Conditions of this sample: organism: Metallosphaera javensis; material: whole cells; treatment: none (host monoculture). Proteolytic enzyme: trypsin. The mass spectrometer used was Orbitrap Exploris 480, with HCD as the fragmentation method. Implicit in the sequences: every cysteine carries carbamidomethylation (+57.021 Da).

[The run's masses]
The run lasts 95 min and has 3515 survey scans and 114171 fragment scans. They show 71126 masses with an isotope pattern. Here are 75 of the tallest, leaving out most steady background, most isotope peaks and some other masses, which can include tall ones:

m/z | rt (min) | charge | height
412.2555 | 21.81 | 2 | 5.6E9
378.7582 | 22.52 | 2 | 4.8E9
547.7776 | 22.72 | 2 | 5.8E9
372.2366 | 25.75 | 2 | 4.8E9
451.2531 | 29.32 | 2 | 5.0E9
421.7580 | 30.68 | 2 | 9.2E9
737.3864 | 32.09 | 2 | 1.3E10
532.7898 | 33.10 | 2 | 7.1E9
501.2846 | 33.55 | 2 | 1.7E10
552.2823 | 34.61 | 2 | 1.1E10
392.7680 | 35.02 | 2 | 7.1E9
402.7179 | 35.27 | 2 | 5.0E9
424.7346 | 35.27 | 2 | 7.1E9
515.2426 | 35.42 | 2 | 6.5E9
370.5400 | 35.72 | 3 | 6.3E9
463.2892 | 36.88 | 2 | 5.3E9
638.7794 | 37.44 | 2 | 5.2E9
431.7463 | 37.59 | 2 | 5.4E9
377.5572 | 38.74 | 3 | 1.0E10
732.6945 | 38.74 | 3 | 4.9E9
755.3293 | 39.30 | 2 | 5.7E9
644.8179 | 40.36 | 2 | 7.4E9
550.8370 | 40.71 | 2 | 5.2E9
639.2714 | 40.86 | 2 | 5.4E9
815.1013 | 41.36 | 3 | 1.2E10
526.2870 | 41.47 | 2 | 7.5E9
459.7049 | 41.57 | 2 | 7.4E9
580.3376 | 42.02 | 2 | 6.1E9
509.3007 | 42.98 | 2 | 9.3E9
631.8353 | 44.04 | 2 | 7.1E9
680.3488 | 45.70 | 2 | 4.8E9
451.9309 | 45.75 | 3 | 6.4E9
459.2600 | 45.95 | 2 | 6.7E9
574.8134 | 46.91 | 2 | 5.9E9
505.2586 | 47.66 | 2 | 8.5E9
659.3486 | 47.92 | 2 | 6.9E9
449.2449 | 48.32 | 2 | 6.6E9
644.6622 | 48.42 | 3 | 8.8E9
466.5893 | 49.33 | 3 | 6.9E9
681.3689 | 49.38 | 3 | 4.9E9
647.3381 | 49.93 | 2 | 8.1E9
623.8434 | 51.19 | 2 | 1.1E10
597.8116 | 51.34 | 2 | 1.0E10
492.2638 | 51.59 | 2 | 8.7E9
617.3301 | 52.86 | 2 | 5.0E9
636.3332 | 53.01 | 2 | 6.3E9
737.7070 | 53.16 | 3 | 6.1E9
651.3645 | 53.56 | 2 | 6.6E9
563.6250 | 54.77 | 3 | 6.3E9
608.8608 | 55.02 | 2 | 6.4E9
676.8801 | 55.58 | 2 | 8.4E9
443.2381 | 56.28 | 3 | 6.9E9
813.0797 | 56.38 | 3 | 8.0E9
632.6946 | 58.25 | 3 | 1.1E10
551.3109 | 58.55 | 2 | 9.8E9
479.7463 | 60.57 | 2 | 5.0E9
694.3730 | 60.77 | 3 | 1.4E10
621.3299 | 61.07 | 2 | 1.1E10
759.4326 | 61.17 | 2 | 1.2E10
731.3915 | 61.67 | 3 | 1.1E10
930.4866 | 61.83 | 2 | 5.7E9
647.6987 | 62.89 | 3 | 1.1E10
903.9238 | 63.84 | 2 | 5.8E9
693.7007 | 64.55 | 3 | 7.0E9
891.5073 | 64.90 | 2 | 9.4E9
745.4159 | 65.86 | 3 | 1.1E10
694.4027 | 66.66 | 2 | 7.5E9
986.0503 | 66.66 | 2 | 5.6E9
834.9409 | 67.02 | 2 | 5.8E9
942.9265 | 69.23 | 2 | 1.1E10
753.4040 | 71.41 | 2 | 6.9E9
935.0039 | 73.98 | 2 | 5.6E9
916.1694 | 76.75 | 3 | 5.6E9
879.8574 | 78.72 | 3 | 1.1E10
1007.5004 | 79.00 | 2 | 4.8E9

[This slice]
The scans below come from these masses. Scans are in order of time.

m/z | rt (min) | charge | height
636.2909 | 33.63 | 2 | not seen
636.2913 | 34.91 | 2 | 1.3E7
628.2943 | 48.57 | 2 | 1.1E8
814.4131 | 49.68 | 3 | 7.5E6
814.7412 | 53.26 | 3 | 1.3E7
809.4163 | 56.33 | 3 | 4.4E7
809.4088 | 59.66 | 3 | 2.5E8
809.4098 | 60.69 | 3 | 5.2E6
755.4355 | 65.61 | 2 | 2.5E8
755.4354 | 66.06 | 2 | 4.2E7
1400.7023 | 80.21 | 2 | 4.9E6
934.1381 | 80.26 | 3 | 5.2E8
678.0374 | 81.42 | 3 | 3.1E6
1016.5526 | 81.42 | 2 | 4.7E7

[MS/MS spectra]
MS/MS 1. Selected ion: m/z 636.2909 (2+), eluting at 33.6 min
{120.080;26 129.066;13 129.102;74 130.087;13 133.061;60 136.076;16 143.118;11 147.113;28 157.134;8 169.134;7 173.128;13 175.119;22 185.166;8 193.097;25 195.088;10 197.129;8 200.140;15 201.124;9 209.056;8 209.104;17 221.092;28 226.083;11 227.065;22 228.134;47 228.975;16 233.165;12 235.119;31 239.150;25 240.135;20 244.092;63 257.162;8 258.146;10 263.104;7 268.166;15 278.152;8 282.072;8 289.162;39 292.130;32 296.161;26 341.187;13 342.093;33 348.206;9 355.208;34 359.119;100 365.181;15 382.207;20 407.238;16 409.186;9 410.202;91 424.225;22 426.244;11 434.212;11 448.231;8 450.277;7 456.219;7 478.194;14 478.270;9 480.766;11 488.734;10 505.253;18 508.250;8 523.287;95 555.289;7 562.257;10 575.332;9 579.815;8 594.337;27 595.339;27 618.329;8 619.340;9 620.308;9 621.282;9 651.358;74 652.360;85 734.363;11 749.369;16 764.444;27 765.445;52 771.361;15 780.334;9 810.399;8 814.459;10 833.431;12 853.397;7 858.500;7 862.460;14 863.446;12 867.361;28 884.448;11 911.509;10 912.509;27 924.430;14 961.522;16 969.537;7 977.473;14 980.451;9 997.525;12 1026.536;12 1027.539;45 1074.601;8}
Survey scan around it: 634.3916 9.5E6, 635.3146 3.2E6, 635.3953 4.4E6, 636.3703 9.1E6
Putative peptide: VTM[Oxidation]ADFQNAMK
Conf.: high
Assigned peaks:
129.102: y1-H2O
147.113: y1
120.080: imm(F)
924.430: y8
173.128: a2
130.087: y1-NH3
201.124: b2
278.152: y2
853.397: y7

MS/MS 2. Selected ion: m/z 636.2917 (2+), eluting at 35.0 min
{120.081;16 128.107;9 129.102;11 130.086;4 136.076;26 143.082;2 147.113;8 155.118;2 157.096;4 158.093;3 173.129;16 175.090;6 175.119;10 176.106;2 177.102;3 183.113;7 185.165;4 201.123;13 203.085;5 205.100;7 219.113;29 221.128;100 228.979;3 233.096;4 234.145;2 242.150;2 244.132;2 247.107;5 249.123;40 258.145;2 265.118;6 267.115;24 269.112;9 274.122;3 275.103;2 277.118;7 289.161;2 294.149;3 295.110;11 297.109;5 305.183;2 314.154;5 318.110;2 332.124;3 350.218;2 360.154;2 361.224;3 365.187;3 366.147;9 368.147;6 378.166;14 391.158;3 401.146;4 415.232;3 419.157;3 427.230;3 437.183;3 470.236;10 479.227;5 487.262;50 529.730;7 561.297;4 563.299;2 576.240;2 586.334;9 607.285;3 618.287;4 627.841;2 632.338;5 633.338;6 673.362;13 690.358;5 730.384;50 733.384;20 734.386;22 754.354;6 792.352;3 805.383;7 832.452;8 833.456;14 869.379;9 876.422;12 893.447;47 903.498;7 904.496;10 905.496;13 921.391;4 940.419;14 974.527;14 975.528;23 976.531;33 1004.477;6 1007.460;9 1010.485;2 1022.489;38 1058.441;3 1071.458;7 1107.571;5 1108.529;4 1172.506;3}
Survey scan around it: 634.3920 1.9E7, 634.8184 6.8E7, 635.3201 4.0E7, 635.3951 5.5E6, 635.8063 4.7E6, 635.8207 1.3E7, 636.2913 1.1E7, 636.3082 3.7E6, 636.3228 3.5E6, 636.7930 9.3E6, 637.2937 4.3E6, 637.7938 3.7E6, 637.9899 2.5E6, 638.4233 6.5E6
Putative peptide: VTMADFQNAM[Oxidation]K
Conf.: high
Assigned peaks:
120.081: imm(F)
173.129: a2
940.419: y8
201.123: b2
876.422: y8-CH4SO
129.102: y1-H2O
1007.460: y9-CH4SO
869.379: y7
147.113: y1
805.383: y7-CH4SO
1071.458: y9
183.113: b2-H2O
277.118: y2-NH3
754.354: y6
690.358: y6-CH4SO
314.154: b3-H2O
479.227: y4
130.086: y1-NH3
294.149: y2
415.232: y4-CH4SO
607.285: y5
1172.506: y10
365.187: y3

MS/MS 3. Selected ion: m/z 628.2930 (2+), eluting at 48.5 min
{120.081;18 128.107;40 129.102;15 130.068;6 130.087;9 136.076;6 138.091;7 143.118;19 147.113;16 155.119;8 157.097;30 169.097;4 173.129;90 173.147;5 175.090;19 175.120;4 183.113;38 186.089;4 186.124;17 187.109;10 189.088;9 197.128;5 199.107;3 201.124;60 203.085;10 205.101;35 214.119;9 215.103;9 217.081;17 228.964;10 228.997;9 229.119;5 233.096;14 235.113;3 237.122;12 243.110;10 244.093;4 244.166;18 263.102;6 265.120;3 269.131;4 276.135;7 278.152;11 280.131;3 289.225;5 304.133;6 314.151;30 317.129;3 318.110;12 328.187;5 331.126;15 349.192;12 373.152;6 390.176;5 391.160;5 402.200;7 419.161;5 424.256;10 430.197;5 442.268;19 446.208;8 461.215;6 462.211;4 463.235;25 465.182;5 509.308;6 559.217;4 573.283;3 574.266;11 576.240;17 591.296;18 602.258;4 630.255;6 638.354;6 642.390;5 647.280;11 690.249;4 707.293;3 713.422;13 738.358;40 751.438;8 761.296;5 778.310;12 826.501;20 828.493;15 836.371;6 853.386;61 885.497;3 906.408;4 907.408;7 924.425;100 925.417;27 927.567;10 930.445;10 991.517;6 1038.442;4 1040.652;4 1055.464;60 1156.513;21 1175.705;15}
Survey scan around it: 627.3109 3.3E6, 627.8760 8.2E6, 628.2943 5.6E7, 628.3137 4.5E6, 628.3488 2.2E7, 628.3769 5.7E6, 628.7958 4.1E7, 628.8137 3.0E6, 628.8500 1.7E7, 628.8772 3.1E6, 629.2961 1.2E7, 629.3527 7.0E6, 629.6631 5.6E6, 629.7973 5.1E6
Against scan 1, the neutral mass is about 16.00 Da lighter. The peaks in common include scan 1's b2, y1, y2, y7 and y8.
Putative peptide: VTMADFQNAMK
Conf.: very high
Assigned peaks:
924.425: y8
173.129: a2
853.386: y7
201.124: b2
1055.464: y9
738.358: y6
183.113: b2-H2O
205.101: internal TM-CO
314.151: b3-H2O
463.235: y4
1156.513: y10
175.090: internal MA-CO
120.081: imm(F)
591.296: y5
147.113: y1
129.102: y1-H2O
233.096: internal TM
318.110: internal MAD
349.192: y3
574.266: y5-NH3
647.280: b6-H2O
278.152: y2
243.110: internal QN
203.085: internal MA
130.087: y1-NH3
446.208: y4-NH3
276.135: internal FQ
907.408: b8
461.215: internal FQNA
304.133: internal TMA
836.371: y7-NH3
263.102: internal DF
419.161: internal TMAD
390.176: internal FQN
391.160: internal DFQ
465.182: internal MADF
1038.442: y9-NH3
186.089: internal NA
906.408: y8-H2O
317.129: internal NAM

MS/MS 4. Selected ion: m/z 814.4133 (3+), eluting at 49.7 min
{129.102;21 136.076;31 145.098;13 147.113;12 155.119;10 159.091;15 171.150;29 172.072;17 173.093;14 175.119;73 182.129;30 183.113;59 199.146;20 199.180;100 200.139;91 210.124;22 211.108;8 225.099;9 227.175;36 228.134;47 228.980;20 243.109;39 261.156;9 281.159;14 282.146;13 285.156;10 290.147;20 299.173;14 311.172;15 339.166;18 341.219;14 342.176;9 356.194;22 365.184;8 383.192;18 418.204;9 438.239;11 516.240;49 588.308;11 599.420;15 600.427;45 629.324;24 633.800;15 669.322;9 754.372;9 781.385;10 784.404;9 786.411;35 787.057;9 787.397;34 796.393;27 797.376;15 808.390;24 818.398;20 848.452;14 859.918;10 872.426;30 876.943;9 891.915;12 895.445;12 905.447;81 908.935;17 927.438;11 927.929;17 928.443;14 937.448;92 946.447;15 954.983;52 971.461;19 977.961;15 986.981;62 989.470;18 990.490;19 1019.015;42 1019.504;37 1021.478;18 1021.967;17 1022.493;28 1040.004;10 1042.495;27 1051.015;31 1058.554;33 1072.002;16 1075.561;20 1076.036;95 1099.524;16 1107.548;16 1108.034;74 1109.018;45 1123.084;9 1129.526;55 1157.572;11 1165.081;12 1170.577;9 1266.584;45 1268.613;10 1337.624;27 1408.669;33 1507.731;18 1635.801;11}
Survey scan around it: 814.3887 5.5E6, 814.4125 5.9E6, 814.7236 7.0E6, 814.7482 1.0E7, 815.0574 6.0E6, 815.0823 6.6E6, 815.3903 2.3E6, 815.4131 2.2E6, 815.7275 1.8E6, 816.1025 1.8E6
Putative peptide: LLNGAVGGSRPVTAEM[Oxidation]GWLPEDR
Conf.: very high
Assigned peaks:
199.180: a2
1076.036: y21-CH4SO^2
937.448: y17^2
905.447: y17-CH4SO^2
1108.034: y21^2
175.119: y1
986.981: y18^2
954.983: b19-NH3^2
516.240: y4
1019.015: y20-CH4SO^2
243.109: internal NGA
227.175: b2
1051.015: y20^2
872.426: y7
1022.493: y19^2
1042.495: y20-NH3^2
629.324: y5
356.194: internal LNGA
290.147: y2
908.935: y16^2
1099.524: y21-NH3^2
159.091: imm(W)
341.219: b3
928.443: y17-H2O^2
285.156: internal LNG
876.943: y16-CH4SO^2
342.176: internal NGAV
Another precursor seems to contribute: QVATSTAM[Oxidation]GAVAAHSAYNYLNER/3 at m/z 814.39, with b2 228.134, b3 299.173, y3 418.204, y6 808.390, y7 971.461, y9 1129.526, y10 1266.584, y11 1337.624, y12 1408.669, y13 1507.731

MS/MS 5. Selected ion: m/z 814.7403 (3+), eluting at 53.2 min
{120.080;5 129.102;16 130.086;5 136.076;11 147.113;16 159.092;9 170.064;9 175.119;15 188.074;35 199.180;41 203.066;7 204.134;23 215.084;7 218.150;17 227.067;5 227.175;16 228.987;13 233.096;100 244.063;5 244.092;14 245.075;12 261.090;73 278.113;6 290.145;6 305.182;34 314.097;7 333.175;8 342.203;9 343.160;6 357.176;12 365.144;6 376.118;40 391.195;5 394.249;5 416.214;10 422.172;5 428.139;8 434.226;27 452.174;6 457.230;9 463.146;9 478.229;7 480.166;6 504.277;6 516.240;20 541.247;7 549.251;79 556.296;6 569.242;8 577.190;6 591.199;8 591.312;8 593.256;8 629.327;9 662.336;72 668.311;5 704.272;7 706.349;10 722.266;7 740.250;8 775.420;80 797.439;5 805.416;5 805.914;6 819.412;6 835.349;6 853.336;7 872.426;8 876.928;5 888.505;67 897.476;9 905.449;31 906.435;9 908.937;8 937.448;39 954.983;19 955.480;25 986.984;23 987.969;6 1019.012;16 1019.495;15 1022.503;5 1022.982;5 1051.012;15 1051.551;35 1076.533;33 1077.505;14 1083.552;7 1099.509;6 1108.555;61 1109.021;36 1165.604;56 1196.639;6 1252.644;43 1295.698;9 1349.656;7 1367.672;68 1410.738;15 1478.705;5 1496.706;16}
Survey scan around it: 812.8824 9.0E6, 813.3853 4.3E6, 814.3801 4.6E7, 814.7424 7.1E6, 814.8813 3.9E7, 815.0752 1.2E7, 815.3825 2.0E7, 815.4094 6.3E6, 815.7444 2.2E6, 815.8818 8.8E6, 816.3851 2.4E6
Against scan 4, this peptide measures about 0.98 Da heavier. The peaks in common include scan 4's y4, y5, y7, y16^2, y17^2, y18^2, y19^2 and y20^2. Moved by the same mass: scan 4's b3 to 342.203.
Putative peptide: LLN[Deamidated]GAVGGSRPVTAEM[Oxidation]GWLPEDR
Conf.: very high
Assigned peaks:
199.180: a2
937.448: y17^2
905.449: y17-CH4SO^2
955.480: b19-NH3^2
986.984: y18^2
516.240: y4
954.983: b19-H2O^2
227.175: b2
1019.012: y20-CH4SO^2
175.119: y1
1051.012: y20^2
159.092: imm(W)
629.327: y5
342.203: b3
908.937: y16^2
872.426: y7
290.145: y2
1022.503: y19^2

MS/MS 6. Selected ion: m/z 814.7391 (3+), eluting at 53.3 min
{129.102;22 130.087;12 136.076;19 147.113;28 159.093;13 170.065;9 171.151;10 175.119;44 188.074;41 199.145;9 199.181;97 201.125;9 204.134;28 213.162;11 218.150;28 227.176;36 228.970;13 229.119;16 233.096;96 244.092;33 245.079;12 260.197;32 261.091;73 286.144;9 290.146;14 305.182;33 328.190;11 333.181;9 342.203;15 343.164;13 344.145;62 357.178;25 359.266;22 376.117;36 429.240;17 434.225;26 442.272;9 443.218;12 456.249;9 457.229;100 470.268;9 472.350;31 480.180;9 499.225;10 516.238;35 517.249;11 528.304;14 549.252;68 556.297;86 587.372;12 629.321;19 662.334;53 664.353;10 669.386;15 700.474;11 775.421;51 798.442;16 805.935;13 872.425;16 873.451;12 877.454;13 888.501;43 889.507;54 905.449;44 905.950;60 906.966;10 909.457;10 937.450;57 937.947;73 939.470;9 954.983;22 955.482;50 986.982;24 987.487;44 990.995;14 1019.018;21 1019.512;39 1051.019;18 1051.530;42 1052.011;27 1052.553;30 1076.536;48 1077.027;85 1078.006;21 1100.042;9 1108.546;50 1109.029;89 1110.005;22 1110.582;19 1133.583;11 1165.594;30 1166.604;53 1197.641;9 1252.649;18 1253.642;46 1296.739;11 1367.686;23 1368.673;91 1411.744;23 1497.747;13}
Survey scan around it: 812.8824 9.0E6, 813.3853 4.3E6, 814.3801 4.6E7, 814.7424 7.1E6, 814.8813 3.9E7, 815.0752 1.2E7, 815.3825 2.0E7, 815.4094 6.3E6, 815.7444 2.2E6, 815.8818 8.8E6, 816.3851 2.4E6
The same precursor as scan 5 and at about the same time. The peaks in common include that scan's y1, y2, y4, y5, y7, y17^2, y18^2 and y20^2.
Putative peptide: LLN[Deamidated]GAVGGSRPVTAEM[Oxidation]GWLPEDR
Conf.: high
Assigned peaks:
199.181: a2
1077.027: b21^2
937.947: y17^2 iso1
905.950: y17-CH4SO^2 iso1
937.450: y17^2
955.482: b19-NH3^2
175.119: y1
905.449: y17-CH4SO^2
987.487: y18^2 iso1
1051.530: y20^2 iso1
1019.512: y20-CH4SO^2 iso1
227.176: b2
516.238: y4
244.092: internal N[Deamidated]GA
357.178: internal LN[Deamidated]GA
986.982: y18^2
954.983: b19-H2O^2
1019.018: y20-CH4SO^2
629.321: y5
1051.019: y20^2
872.425: y7
342.203: b3
290.146: y2
343.164: internal N[Deamidated]GAV
159.093: imm(W)
470.268: b5

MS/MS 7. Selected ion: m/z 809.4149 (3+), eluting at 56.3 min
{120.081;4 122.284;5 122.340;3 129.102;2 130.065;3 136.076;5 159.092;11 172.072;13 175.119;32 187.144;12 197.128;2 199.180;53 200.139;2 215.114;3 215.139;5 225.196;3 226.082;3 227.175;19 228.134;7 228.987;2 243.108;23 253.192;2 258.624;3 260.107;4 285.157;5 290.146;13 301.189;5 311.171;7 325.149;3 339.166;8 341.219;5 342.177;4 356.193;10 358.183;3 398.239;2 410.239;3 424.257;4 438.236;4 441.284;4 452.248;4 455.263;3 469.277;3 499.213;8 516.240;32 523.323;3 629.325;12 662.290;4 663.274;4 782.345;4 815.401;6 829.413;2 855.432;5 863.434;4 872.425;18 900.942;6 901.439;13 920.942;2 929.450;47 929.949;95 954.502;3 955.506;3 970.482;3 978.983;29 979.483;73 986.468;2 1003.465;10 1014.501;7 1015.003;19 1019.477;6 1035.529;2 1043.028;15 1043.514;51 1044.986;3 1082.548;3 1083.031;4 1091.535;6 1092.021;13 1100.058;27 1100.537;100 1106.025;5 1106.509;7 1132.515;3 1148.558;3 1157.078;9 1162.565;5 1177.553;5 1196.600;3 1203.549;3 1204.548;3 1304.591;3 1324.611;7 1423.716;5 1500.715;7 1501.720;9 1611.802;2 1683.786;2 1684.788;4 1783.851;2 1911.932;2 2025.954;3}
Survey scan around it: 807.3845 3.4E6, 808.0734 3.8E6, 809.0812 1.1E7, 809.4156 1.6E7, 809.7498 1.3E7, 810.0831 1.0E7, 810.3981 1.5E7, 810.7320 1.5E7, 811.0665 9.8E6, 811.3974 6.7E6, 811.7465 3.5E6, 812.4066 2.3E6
Putative peptide: LLNGAVGGSRPVTAEMGWLPEDR via the M+1 peak
Conf.: very high
Assigned peaks:
929.949: y17^2 iso1
979.483: y18^2 iso1
199.180: a2
929.450: y17^2
516.240: y4
175.119: y1
978.983: y18^2
243.108: internal NGA
227.175: b2
1015.003: y19^2 iso1
872.425: y7
290.146: y2
901.439: y16^2 iso1
629.325: y5
159.092: imm(W)
1003.465: y8
356.193: internal LNGA
1501.720: y13 iso1
499.213: y4-NH3
1500.715: y13
1014.501: y19^2
228.134: internal GAV
815.401: y6
900.942: y16^2
285.157: internal LNG
341.219: b3
441.284: a5
342.177: internal NGAV
452.248: b5-NH3
358.183: internal GGSR
1304.591: y11
469.277: b5
1132.515: y9
1204.548: y10 iso1
1203.549: y10
955.506: b19^2
258.624: y4^2
398.239: b4
1783.851: y16-NH3
920.942: y17-NH3^2

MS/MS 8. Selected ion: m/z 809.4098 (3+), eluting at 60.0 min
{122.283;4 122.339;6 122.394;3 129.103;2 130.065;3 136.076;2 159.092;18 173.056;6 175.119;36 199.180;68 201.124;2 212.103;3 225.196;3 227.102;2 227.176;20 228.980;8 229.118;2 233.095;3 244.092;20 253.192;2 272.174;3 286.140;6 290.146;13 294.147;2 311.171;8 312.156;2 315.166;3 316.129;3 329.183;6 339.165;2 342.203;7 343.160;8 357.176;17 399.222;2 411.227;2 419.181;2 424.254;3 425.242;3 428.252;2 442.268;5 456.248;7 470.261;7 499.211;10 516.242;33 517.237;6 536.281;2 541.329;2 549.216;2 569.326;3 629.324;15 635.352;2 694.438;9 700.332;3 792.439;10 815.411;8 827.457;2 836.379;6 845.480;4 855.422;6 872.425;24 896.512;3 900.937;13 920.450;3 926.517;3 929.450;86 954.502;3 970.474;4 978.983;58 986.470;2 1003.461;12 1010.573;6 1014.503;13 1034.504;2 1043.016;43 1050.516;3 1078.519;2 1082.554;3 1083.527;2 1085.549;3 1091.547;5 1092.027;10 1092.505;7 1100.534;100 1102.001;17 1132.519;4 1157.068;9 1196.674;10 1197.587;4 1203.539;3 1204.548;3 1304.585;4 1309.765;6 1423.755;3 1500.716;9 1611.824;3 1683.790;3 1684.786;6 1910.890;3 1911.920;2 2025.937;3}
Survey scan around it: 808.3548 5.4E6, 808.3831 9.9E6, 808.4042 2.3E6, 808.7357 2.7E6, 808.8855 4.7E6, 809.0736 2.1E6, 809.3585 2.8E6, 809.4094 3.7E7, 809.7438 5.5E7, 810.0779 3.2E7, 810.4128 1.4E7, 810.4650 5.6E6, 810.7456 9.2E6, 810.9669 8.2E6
Relative to scan 6, the neutral mass is about 15.99 Da lighter. The peaks in common include scan 6's b2, b3, b5, y1, y2, y4, y5 and y7. Moved by the same mass, divided by the ion's charge: that scan's y17^2 to 929.450, y18^2 to 978.983, y20^2 to 1043.016.
Putative peptide: LLN[Deamidated]GAVGGSRPVTAEMGWLPEDR
Conf.: very high
Assigned peaks:
1100.534: y21^2
929.450: y17^2
199.180: a2
978.983: y18^2
1043.016: y20^2
175.119: y1
516.242: y4
872.425: y7
244.092: internal N[Deamidated]GA
227.176: b2
159.092: imm(W)
357.176: internal LN[Deamidated]GA
629.324: y5
900.937: y16^2
1014.503: y19^2
290.146: y2
1003.461: y8
499.211: y4-NH3
1092.027: y21-NH3^2
1157.068: y22^2
1500.716: y13
343.160: internal N[Deamidated]GAV
815.411: y6
470.261: b5
342.203: b3
286.140: internal LN[Deamidated]G
173.056: internal N[Deamidated]G
442.268: a5
1132.519: y9
970.474: y18-NH3^2
1304.585: y11
1423.755: b15
315.166: y5^2
926.517: b10
1611.824: b17
920.450: y17-H2O^2
1204.548: y10 iso1
569.326: b6
1203.539: y10
201.124: internal VT
1034.504: y20-NH3^2
229.118: internal LN[Deamidated]
227.102: internal PE
399.222: b4

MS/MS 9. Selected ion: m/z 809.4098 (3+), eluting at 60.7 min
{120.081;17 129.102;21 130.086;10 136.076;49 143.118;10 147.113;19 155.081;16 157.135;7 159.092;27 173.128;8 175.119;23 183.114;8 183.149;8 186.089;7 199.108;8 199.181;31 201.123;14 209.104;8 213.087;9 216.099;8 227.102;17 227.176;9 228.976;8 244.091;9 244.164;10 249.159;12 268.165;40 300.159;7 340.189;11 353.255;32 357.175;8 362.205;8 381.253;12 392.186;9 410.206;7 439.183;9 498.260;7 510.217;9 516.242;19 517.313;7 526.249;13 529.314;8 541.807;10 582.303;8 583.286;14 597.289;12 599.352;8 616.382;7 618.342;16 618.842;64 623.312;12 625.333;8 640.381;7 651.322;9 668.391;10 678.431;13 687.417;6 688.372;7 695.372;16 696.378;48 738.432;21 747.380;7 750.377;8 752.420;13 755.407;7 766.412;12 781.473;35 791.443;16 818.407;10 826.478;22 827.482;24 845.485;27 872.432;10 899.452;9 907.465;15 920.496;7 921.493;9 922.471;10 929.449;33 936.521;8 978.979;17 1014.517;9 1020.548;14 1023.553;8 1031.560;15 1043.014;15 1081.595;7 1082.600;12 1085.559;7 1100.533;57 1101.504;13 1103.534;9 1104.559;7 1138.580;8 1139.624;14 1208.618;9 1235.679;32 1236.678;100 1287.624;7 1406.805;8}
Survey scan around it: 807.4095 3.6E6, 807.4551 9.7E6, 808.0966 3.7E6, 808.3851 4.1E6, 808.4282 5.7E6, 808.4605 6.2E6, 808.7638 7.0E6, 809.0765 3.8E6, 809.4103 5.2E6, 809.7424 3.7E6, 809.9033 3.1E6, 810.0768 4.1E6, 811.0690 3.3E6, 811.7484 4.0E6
Same precursor as scan 8. Shared peaks include scan 8's y1, y4, y7, y17^2, y18^2, y19^2, y20^2 and y21^2.
Putative peptide: LLN[Deamidated]GAVGGSRPVTAEMGWLPEDR
Conf.: high
Assigned peaks:
1100.533: y21^2
929.449: y17^2
199.181: a2
159.092: imm(W)
175.119: y1
516.242: y4
978.979: y18^2
1043.014: y20^2
872.432: y7
227.176: b2
1014.517: y19^2
899.452: b18^2
1023.553: b11

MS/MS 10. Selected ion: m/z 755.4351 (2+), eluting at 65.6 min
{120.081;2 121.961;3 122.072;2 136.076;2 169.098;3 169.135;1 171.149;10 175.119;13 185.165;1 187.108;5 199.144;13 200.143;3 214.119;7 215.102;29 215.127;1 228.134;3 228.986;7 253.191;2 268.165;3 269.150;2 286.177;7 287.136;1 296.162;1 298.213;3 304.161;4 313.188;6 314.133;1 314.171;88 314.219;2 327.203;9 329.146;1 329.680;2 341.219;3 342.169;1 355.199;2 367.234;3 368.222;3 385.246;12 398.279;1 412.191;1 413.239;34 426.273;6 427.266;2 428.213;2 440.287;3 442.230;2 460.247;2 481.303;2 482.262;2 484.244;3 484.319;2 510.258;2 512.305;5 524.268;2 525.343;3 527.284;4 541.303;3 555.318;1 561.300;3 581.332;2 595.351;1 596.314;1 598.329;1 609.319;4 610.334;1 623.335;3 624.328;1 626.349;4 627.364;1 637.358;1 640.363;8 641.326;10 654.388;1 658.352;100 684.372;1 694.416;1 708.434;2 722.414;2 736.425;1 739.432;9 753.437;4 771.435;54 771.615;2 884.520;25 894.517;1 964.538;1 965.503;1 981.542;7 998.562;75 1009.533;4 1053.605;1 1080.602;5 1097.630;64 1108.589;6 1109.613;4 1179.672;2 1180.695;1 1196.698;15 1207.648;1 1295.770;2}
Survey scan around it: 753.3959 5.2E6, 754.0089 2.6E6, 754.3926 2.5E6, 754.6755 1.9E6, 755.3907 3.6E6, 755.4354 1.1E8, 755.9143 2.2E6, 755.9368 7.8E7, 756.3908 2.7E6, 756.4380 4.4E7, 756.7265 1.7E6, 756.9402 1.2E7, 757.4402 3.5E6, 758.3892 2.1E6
Putative peptide: VDVVVNLLPTGVER
Conf.: very high
Assigned peaks:
658.352: y6
314.171: b3
998.562: y9
1097.630: y10
771.435: y7
413.239: b4
215.102: b2
884.520: y8
1196.698: y11
199.144: internal VV
175.119: y1
385.246: a4
171.149: internal VV-CO
641.326: y6-NH3
739.432: b7
327.203: internal VNL
286.177: a3
214.119: internal VN
981.542: y9-NH3
313.188: internal VVN
426.273: internal VVNL
187.108: a2
1080.602: y10-NH3
512.305: b5
609.319: b6-NH3
626.349: b6
304.161: y2
228.134: internal NL
561.300: y5
298.213: internal VVV
440.287: internal VNLL
341.219: internal NLL
460.247: y4
1179.672: y11-NH3
1295.770: y12
355.199: internal PTGV
722.414: b7-NH3
287.136: y2-NH3
296.162: b3-H2O

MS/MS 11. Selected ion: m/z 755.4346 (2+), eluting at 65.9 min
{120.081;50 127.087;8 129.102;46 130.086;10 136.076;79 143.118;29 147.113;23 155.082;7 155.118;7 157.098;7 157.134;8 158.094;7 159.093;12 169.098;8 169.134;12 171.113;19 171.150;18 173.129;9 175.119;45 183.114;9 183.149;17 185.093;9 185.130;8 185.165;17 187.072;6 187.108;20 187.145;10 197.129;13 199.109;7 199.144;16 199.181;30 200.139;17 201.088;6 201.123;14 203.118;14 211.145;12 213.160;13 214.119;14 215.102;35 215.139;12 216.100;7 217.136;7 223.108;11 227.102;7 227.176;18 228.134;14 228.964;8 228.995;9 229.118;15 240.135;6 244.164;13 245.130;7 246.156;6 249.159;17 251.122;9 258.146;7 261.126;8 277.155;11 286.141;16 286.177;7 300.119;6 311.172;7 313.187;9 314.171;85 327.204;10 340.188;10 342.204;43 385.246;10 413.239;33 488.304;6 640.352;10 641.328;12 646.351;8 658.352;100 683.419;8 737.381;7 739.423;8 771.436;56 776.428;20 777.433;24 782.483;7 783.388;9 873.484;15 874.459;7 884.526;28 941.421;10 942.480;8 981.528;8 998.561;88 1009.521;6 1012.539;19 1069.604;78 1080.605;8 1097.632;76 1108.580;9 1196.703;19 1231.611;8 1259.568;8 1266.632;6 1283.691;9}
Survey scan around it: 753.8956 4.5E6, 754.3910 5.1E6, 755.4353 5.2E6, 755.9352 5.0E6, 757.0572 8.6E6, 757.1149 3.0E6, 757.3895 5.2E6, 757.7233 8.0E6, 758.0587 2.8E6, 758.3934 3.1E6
The same precursor as scan 10 and at about the same time. The peaks in common include that scan's b4, y1, y6, y7, y8, y9, y10 and y11.
Putative peptide: VDVVVNLLPTGVER
Conf.: very high
Assigned peaks:
658.352: y6
998.561: y9
314.171: b3
1097.632: y10
771.436: y7
175.119: y1
215.102: b2
413.239: b4
884.526: y8
187.108: a2
1196.703: y11
286.141: internal GVE
641.328: y6-NH3
327.204: internal VNL
385.246: a4
313.187: internal VVN
981.528: y9-NH3
1080.605: y10-NH3
258.146: internal TGV
158.094: y1-NH3
286.177: a3
240.135: internal TGV-H2O

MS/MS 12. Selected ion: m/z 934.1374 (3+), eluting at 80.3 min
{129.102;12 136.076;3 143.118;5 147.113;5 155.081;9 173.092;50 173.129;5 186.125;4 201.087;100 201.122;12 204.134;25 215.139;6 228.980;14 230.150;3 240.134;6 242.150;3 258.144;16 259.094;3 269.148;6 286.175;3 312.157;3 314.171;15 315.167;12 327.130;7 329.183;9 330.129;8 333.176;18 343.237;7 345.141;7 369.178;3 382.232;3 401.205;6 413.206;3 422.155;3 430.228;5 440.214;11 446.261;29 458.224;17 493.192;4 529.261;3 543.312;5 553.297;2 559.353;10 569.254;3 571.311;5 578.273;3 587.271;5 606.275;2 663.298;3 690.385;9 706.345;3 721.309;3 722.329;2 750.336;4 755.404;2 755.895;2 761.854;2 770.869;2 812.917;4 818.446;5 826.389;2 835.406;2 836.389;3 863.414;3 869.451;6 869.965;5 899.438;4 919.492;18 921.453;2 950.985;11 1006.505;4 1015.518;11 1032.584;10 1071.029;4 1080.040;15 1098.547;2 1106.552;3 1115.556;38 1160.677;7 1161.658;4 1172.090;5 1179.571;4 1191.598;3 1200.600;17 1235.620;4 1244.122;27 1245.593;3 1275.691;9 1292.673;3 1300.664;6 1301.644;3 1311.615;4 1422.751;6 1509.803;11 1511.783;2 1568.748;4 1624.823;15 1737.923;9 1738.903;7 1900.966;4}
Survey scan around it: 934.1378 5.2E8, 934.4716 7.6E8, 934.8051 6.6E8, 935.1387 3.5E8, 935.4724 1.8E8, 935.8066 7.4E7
Putative peptide: AEISGIAEEYLDSFDKITQMILEGK
Conf.: very high
Assigned peaks:
201.087: b2
173.092: a2
1115.556: y19^2
446.261: y4
1244.122: y22^2
204.134: y2
919.492: y8
333.176: y3
458.224: b5
1200.600: y21^2
258.144: internal ISG
314.171: b3
1624.823: y14
1080.040: y18^2
201.122: internal IS
315.167: y3-H2O
129.102: y1-H2O
1509.803: y13
950.985: y16^2
440.214: b5-H2O
1015.518: y17^2
559.353: y5
1032.584: y9
329.183: internal SGIA
1737.923: y15
690.385: y6
1275.691: y11
330.129: internal AEE
1160.677: y10
343.237: internal KIT
1300.664: y23^2
240.134: internal ISG-H2O
1422.751: y12
869.451: y15^2
215.139: internal IT
401.205: b4
818.446: y7
543.312: a6
147.113: y1
571.311: b6
1172.090: y20^2
173.129: internal IS-CO
430.228: a5
1071.029: y18-H2O^2
1900.966: y16
812.917: y14^2
1006.505: y17-H2O^2
1235.620: y22-NH3^2
493.192: internal AEEY
186.125: y2-H2O
242.150: internal GIA
422.155: internal EEY
1191.598: y21-H2O^2
286.175: a3
1106.552: y19-H2O^2
136.076: imm(Y)
259.094: internal EE
755.404: y13^2
553.297: b6-H2O

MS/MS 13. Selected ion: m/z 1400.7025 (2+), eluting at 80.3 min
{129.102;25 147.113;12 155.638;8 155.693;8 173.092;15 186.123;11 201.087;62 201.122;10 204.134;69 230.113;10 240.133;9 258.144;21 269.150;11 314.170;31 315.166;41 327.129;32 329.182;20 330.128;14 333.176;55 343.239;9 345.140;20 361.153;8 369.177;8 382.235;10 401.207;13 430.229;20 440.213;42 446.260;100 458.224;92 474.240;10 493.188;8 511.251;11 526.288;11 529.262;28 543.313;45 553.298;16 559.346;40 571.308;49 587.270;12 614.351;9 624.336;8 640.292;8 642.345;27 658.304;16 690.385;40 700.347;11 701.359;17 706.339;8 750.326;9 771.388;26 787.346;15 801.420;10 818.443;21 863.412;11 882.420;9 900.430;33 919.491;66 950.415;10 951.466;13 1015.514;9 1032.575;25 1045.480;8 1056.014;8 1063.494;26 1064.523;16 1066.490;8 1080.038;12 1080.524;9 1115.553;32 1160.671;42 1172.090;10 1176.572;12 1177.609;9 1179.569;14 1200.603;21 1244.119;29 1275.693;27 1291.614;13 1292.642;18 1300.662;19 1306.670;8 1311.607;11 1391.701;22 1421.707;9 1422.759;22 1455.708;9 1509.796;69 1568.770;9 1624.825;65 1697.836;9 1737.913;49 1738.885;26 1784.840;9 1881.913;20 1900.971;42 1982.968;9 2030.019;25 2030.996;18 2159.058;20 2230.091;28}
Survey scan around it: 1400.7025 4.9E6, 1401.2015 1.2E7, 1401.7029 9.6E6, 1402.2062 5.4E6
Same neutral mass as scan 12, in a different charge state and at about the same time. Recurring here: scan 12's y16, y17^2, y18^2, y19^2, y20^2, y21^2, y22^2 and y23^2.
Putative peptide: AEISGIAEEYLDSFDKITQMILEGK
Conf.: very high
Assigned peaks:
446.260: y4
458.224: b5
1509.796: y13
204.134: y2
919.491: y8
1624.825: y14
201.087: b2
333.176: y3
1737.913: y15
571.308: b6
543.313: a6
440.213: b5-H2O
1900.971: y16
1160.671: y10
315.166: y3-H2O
559.346: y5
690.385: y6
900.430: b9
1115.553: y19^2
314.170: b3
1244.119: y22^2
2230.091: y19
1275.693: y11
642.345: b7
1063.494: b10
771.388: b8
129.102: y1-H2O
1032.575: y9
2030.019: y17
1422.759: y12
1391.701: prec-H2O^2
818.443: y7
1200.603: y21^2
258.144: internal ISG
430.229: a5
2159.058: y18
1881.913: b17
329.182: internal SGIA
1300.662: y23^2
553.298: b6-H2O
173.092: a2
330.128: internal AEE
1291.614: b12
401.207: b4
1176.572: b11
147.113: y1
1080.038: y18^2
186.123: y2-H2O
201.122: internal IS
1172.090: y20^2
474.240: internal ITQM
801.420: y7-NH3
230.113: internal TQ
614.351: a7
240.133: internal ISG-H2O
1015.514: y17^2
1982.968: b18
882.420: b9-H2O
1045.480: b10-H2O
624.336: b7-H2O
361.153: internal TQM
1056.014: b19^2

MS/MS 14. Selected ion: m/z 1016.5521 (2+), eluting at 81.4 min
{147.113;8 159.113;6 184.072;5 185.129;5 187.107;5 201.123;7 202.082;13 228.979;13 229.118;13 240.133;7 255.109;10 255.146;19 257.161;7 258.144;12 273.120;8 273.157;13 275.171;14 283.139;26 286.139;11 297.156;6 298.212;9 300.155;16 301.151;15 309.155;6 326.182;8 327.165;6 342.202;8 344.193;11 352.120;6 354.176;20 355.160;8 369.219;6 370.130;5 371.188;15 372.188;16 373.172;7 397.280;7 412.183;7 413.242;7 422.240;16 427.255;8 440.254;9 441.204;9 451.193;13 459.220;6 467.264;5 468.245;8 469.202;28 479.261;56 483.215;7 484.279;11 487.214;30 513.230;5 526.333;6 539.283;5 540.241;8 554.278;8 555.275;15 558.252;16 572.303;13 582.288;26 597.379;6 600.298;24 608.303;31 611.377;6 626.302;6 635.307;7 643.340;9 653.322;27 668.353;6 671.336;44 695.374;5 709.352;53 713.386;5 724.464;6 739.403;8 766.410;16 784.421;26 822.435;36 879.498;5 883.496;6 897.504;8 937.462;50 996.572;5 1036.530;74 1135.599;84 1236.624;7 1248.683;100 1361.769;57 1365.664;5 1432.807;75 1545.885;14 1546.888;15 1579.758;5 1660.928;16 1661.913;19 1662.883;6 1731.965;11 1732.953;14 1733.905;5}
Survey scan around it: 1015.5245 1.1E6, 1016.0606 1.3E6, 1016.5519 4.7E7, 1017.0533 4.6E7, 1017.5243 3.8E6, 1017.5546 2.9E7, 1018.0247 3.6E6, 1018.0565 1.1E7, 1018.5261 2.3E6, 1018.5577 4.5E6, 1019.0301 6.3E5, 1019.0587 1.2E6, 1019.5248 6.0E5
Putative peptide: GGSVADIAILVVDITEGFQK
Conf.: very high
Assigned peaks:
1248.683: y11
1135.599: y10
1432.807: y13
1036.530: y9
1361.769: y12
479.261: y4
709.352: y6
937.462: y8
671.336: b8
822.435: y7
608.303: y5
487.214: b6
469.202: b6-H2O
653.322: b8-H2O
582.288: b7-H2O
784.421: b9
283.139: b4-H2O
600.298: b7
354.176: b5-H2O
1660.928: y15
300.155: internal ADI
766.410: b9-H2O
372.188: b5
422.240: y3
301.151: b4
1546.888: y14 iso1
275.171: y2
1545.885: y14
273.157: a4
572.303: a7
202.082: b3
229.118: internal DI
258.144: y2-NH3
1731.965: y16
286.139: internal VAD
344.193: a5
643.340: a8
298.212: internal IAI
897.504: b10
147.113: y1
427.255: internal LVVD
373.172: internal SVAD
397.280: internal AILV
201.123: internal DI-CO
413.242: internal DIAI
257.161: y2-H2O
159.113: internal SV-CO
459.220: a6
184.072: b3-H2O
185.129: internal IA
879.498: b10-H2O
187.107: internal SV
996.572: b11

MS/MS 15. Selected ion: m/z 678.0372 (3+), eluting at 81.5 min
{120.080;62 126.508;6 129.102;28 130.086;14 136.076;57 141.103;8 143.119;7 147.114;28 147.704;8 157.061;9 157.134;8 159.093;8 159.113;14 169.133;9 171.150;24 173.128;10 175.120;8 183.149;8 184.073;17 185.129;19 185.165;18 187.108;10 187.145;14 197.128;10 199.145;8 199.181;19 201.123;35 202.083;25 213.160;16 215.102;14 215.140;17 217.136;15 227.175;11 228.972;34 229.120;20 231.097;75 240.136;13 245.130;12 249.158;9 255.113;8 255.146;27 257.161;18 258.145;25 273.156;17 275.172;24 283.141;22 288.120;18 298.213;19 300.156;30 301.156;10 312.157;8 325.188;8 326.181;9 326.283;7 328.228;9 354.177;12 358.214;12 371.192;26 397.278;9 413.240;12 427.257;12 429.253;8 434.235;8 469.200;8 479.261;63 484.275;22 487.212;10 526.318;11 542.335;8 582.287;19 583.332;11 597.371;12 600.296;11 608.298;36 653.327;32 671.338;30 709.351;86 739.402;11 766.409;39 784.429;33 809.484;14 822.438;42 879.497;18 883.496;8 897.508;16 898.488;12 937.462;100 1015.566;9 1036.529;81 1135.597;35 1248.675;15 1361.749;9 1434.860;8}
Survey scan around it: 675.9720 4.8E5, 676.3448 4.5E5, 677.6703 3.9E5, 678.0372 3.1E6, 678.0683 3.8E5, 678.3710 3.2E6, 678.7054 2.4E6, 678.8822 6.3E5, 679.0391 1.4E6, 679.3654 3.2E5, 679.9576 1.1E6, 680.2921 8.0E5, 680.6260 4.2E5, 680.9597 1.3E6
The same neutral mass as scan 14, in a different charge state and at about the same time. The peaks in common include that scan's y5, y6, y7, y8, y9, y10, y11 and y12.
Putative peptide: GGSVADIAILVVDITEGFQK
Conf.: very high
Assigned peaks:
937.462: y8
709.351: y6
1036.529: y9
231.097: internal TE
479.261: y4
120.080: imm(F)
822.438: y7
766.409: b9-H2O
608.298: y5
1135.597: y10
201.123: internal DI-CO
784.429: b9
653.327: b8-H2O
300.156: internal ADI
671.338: b8
147.114: y1
129.102: y1-H2O
371.192: internal ADIA
202.083: b3
258.145: y2-NH3
275.172: y2
171.150: internal VV-CO
283.141: b4-H2O
229.120: internal DI
582.287: b7-H2O
298.213: internal IAI
185.129: internal IA
199.181: internal IL-CO
288.120: internal TEG
257.161: y2-H2O
879.497: b10-H2O
185.165: internal LV-CO
215.140: internal IT
184.073: b3-H2O
273.156: a4
213.160: internal LV
897.508: b10
1248.675: y11
159.113: internal SV-CO
215.102: internal VD
130.086: y1-NH3
187.145: internal IT-CO
240.136: y4^2
354.177: b5-H2O
413.240: internal DIAI
427.257: internal LVVD
600.296: b7
227.175: internal IL
487.212: b6
197.128: internal IT-H2O
301.156: b4
187.108: internal SV
1361.749: y12
397.278: internal AILV
469.200: b6-H2O
157.134: internal IA-CO
199.145: internal VV

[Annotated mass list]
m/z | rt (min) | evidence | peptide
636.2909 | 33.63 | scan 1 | VTM[Oxidation]ADFQNAMK
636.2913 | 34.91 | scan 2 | VTMADFQNAM[Oxidation]K
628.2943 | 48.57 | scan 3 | VTMADFQNAMK
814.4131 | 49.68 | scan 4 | LLNGAVGGSRPVTAEM[Oxidation]GWLPEDR
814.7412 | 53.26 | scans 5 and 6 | LLN[Deamidated]GAVGGSRPVTAEM[Oxidation]GWLPEDR
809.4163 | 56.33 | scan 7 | LLNGAVGGSRPVTAEMGWLPEDR via the M+1 peak
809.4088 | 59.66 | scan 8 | LLN[Deamidated]GAVGGSRPVTAEMGWLPEDR
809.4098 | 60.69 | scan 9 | LLN[Deamidated]GAVGGSRPVTAEMGWLPEDR
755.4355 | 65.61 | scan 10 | VDVVVNLLPTGVER
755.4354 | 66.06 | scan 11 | VDVVVNLLPTGVER
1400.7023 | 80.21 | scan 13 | AEISGIAEEYLDSFDKITQMILEGK
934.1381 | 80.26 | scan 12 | AEISGIAEEYLDSFDKITQMILEGK
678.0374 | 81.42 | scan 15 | GGSVADIAILVVDITEGFQK
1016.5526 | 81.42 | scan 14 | GGSVADIAILVVDITEGFQK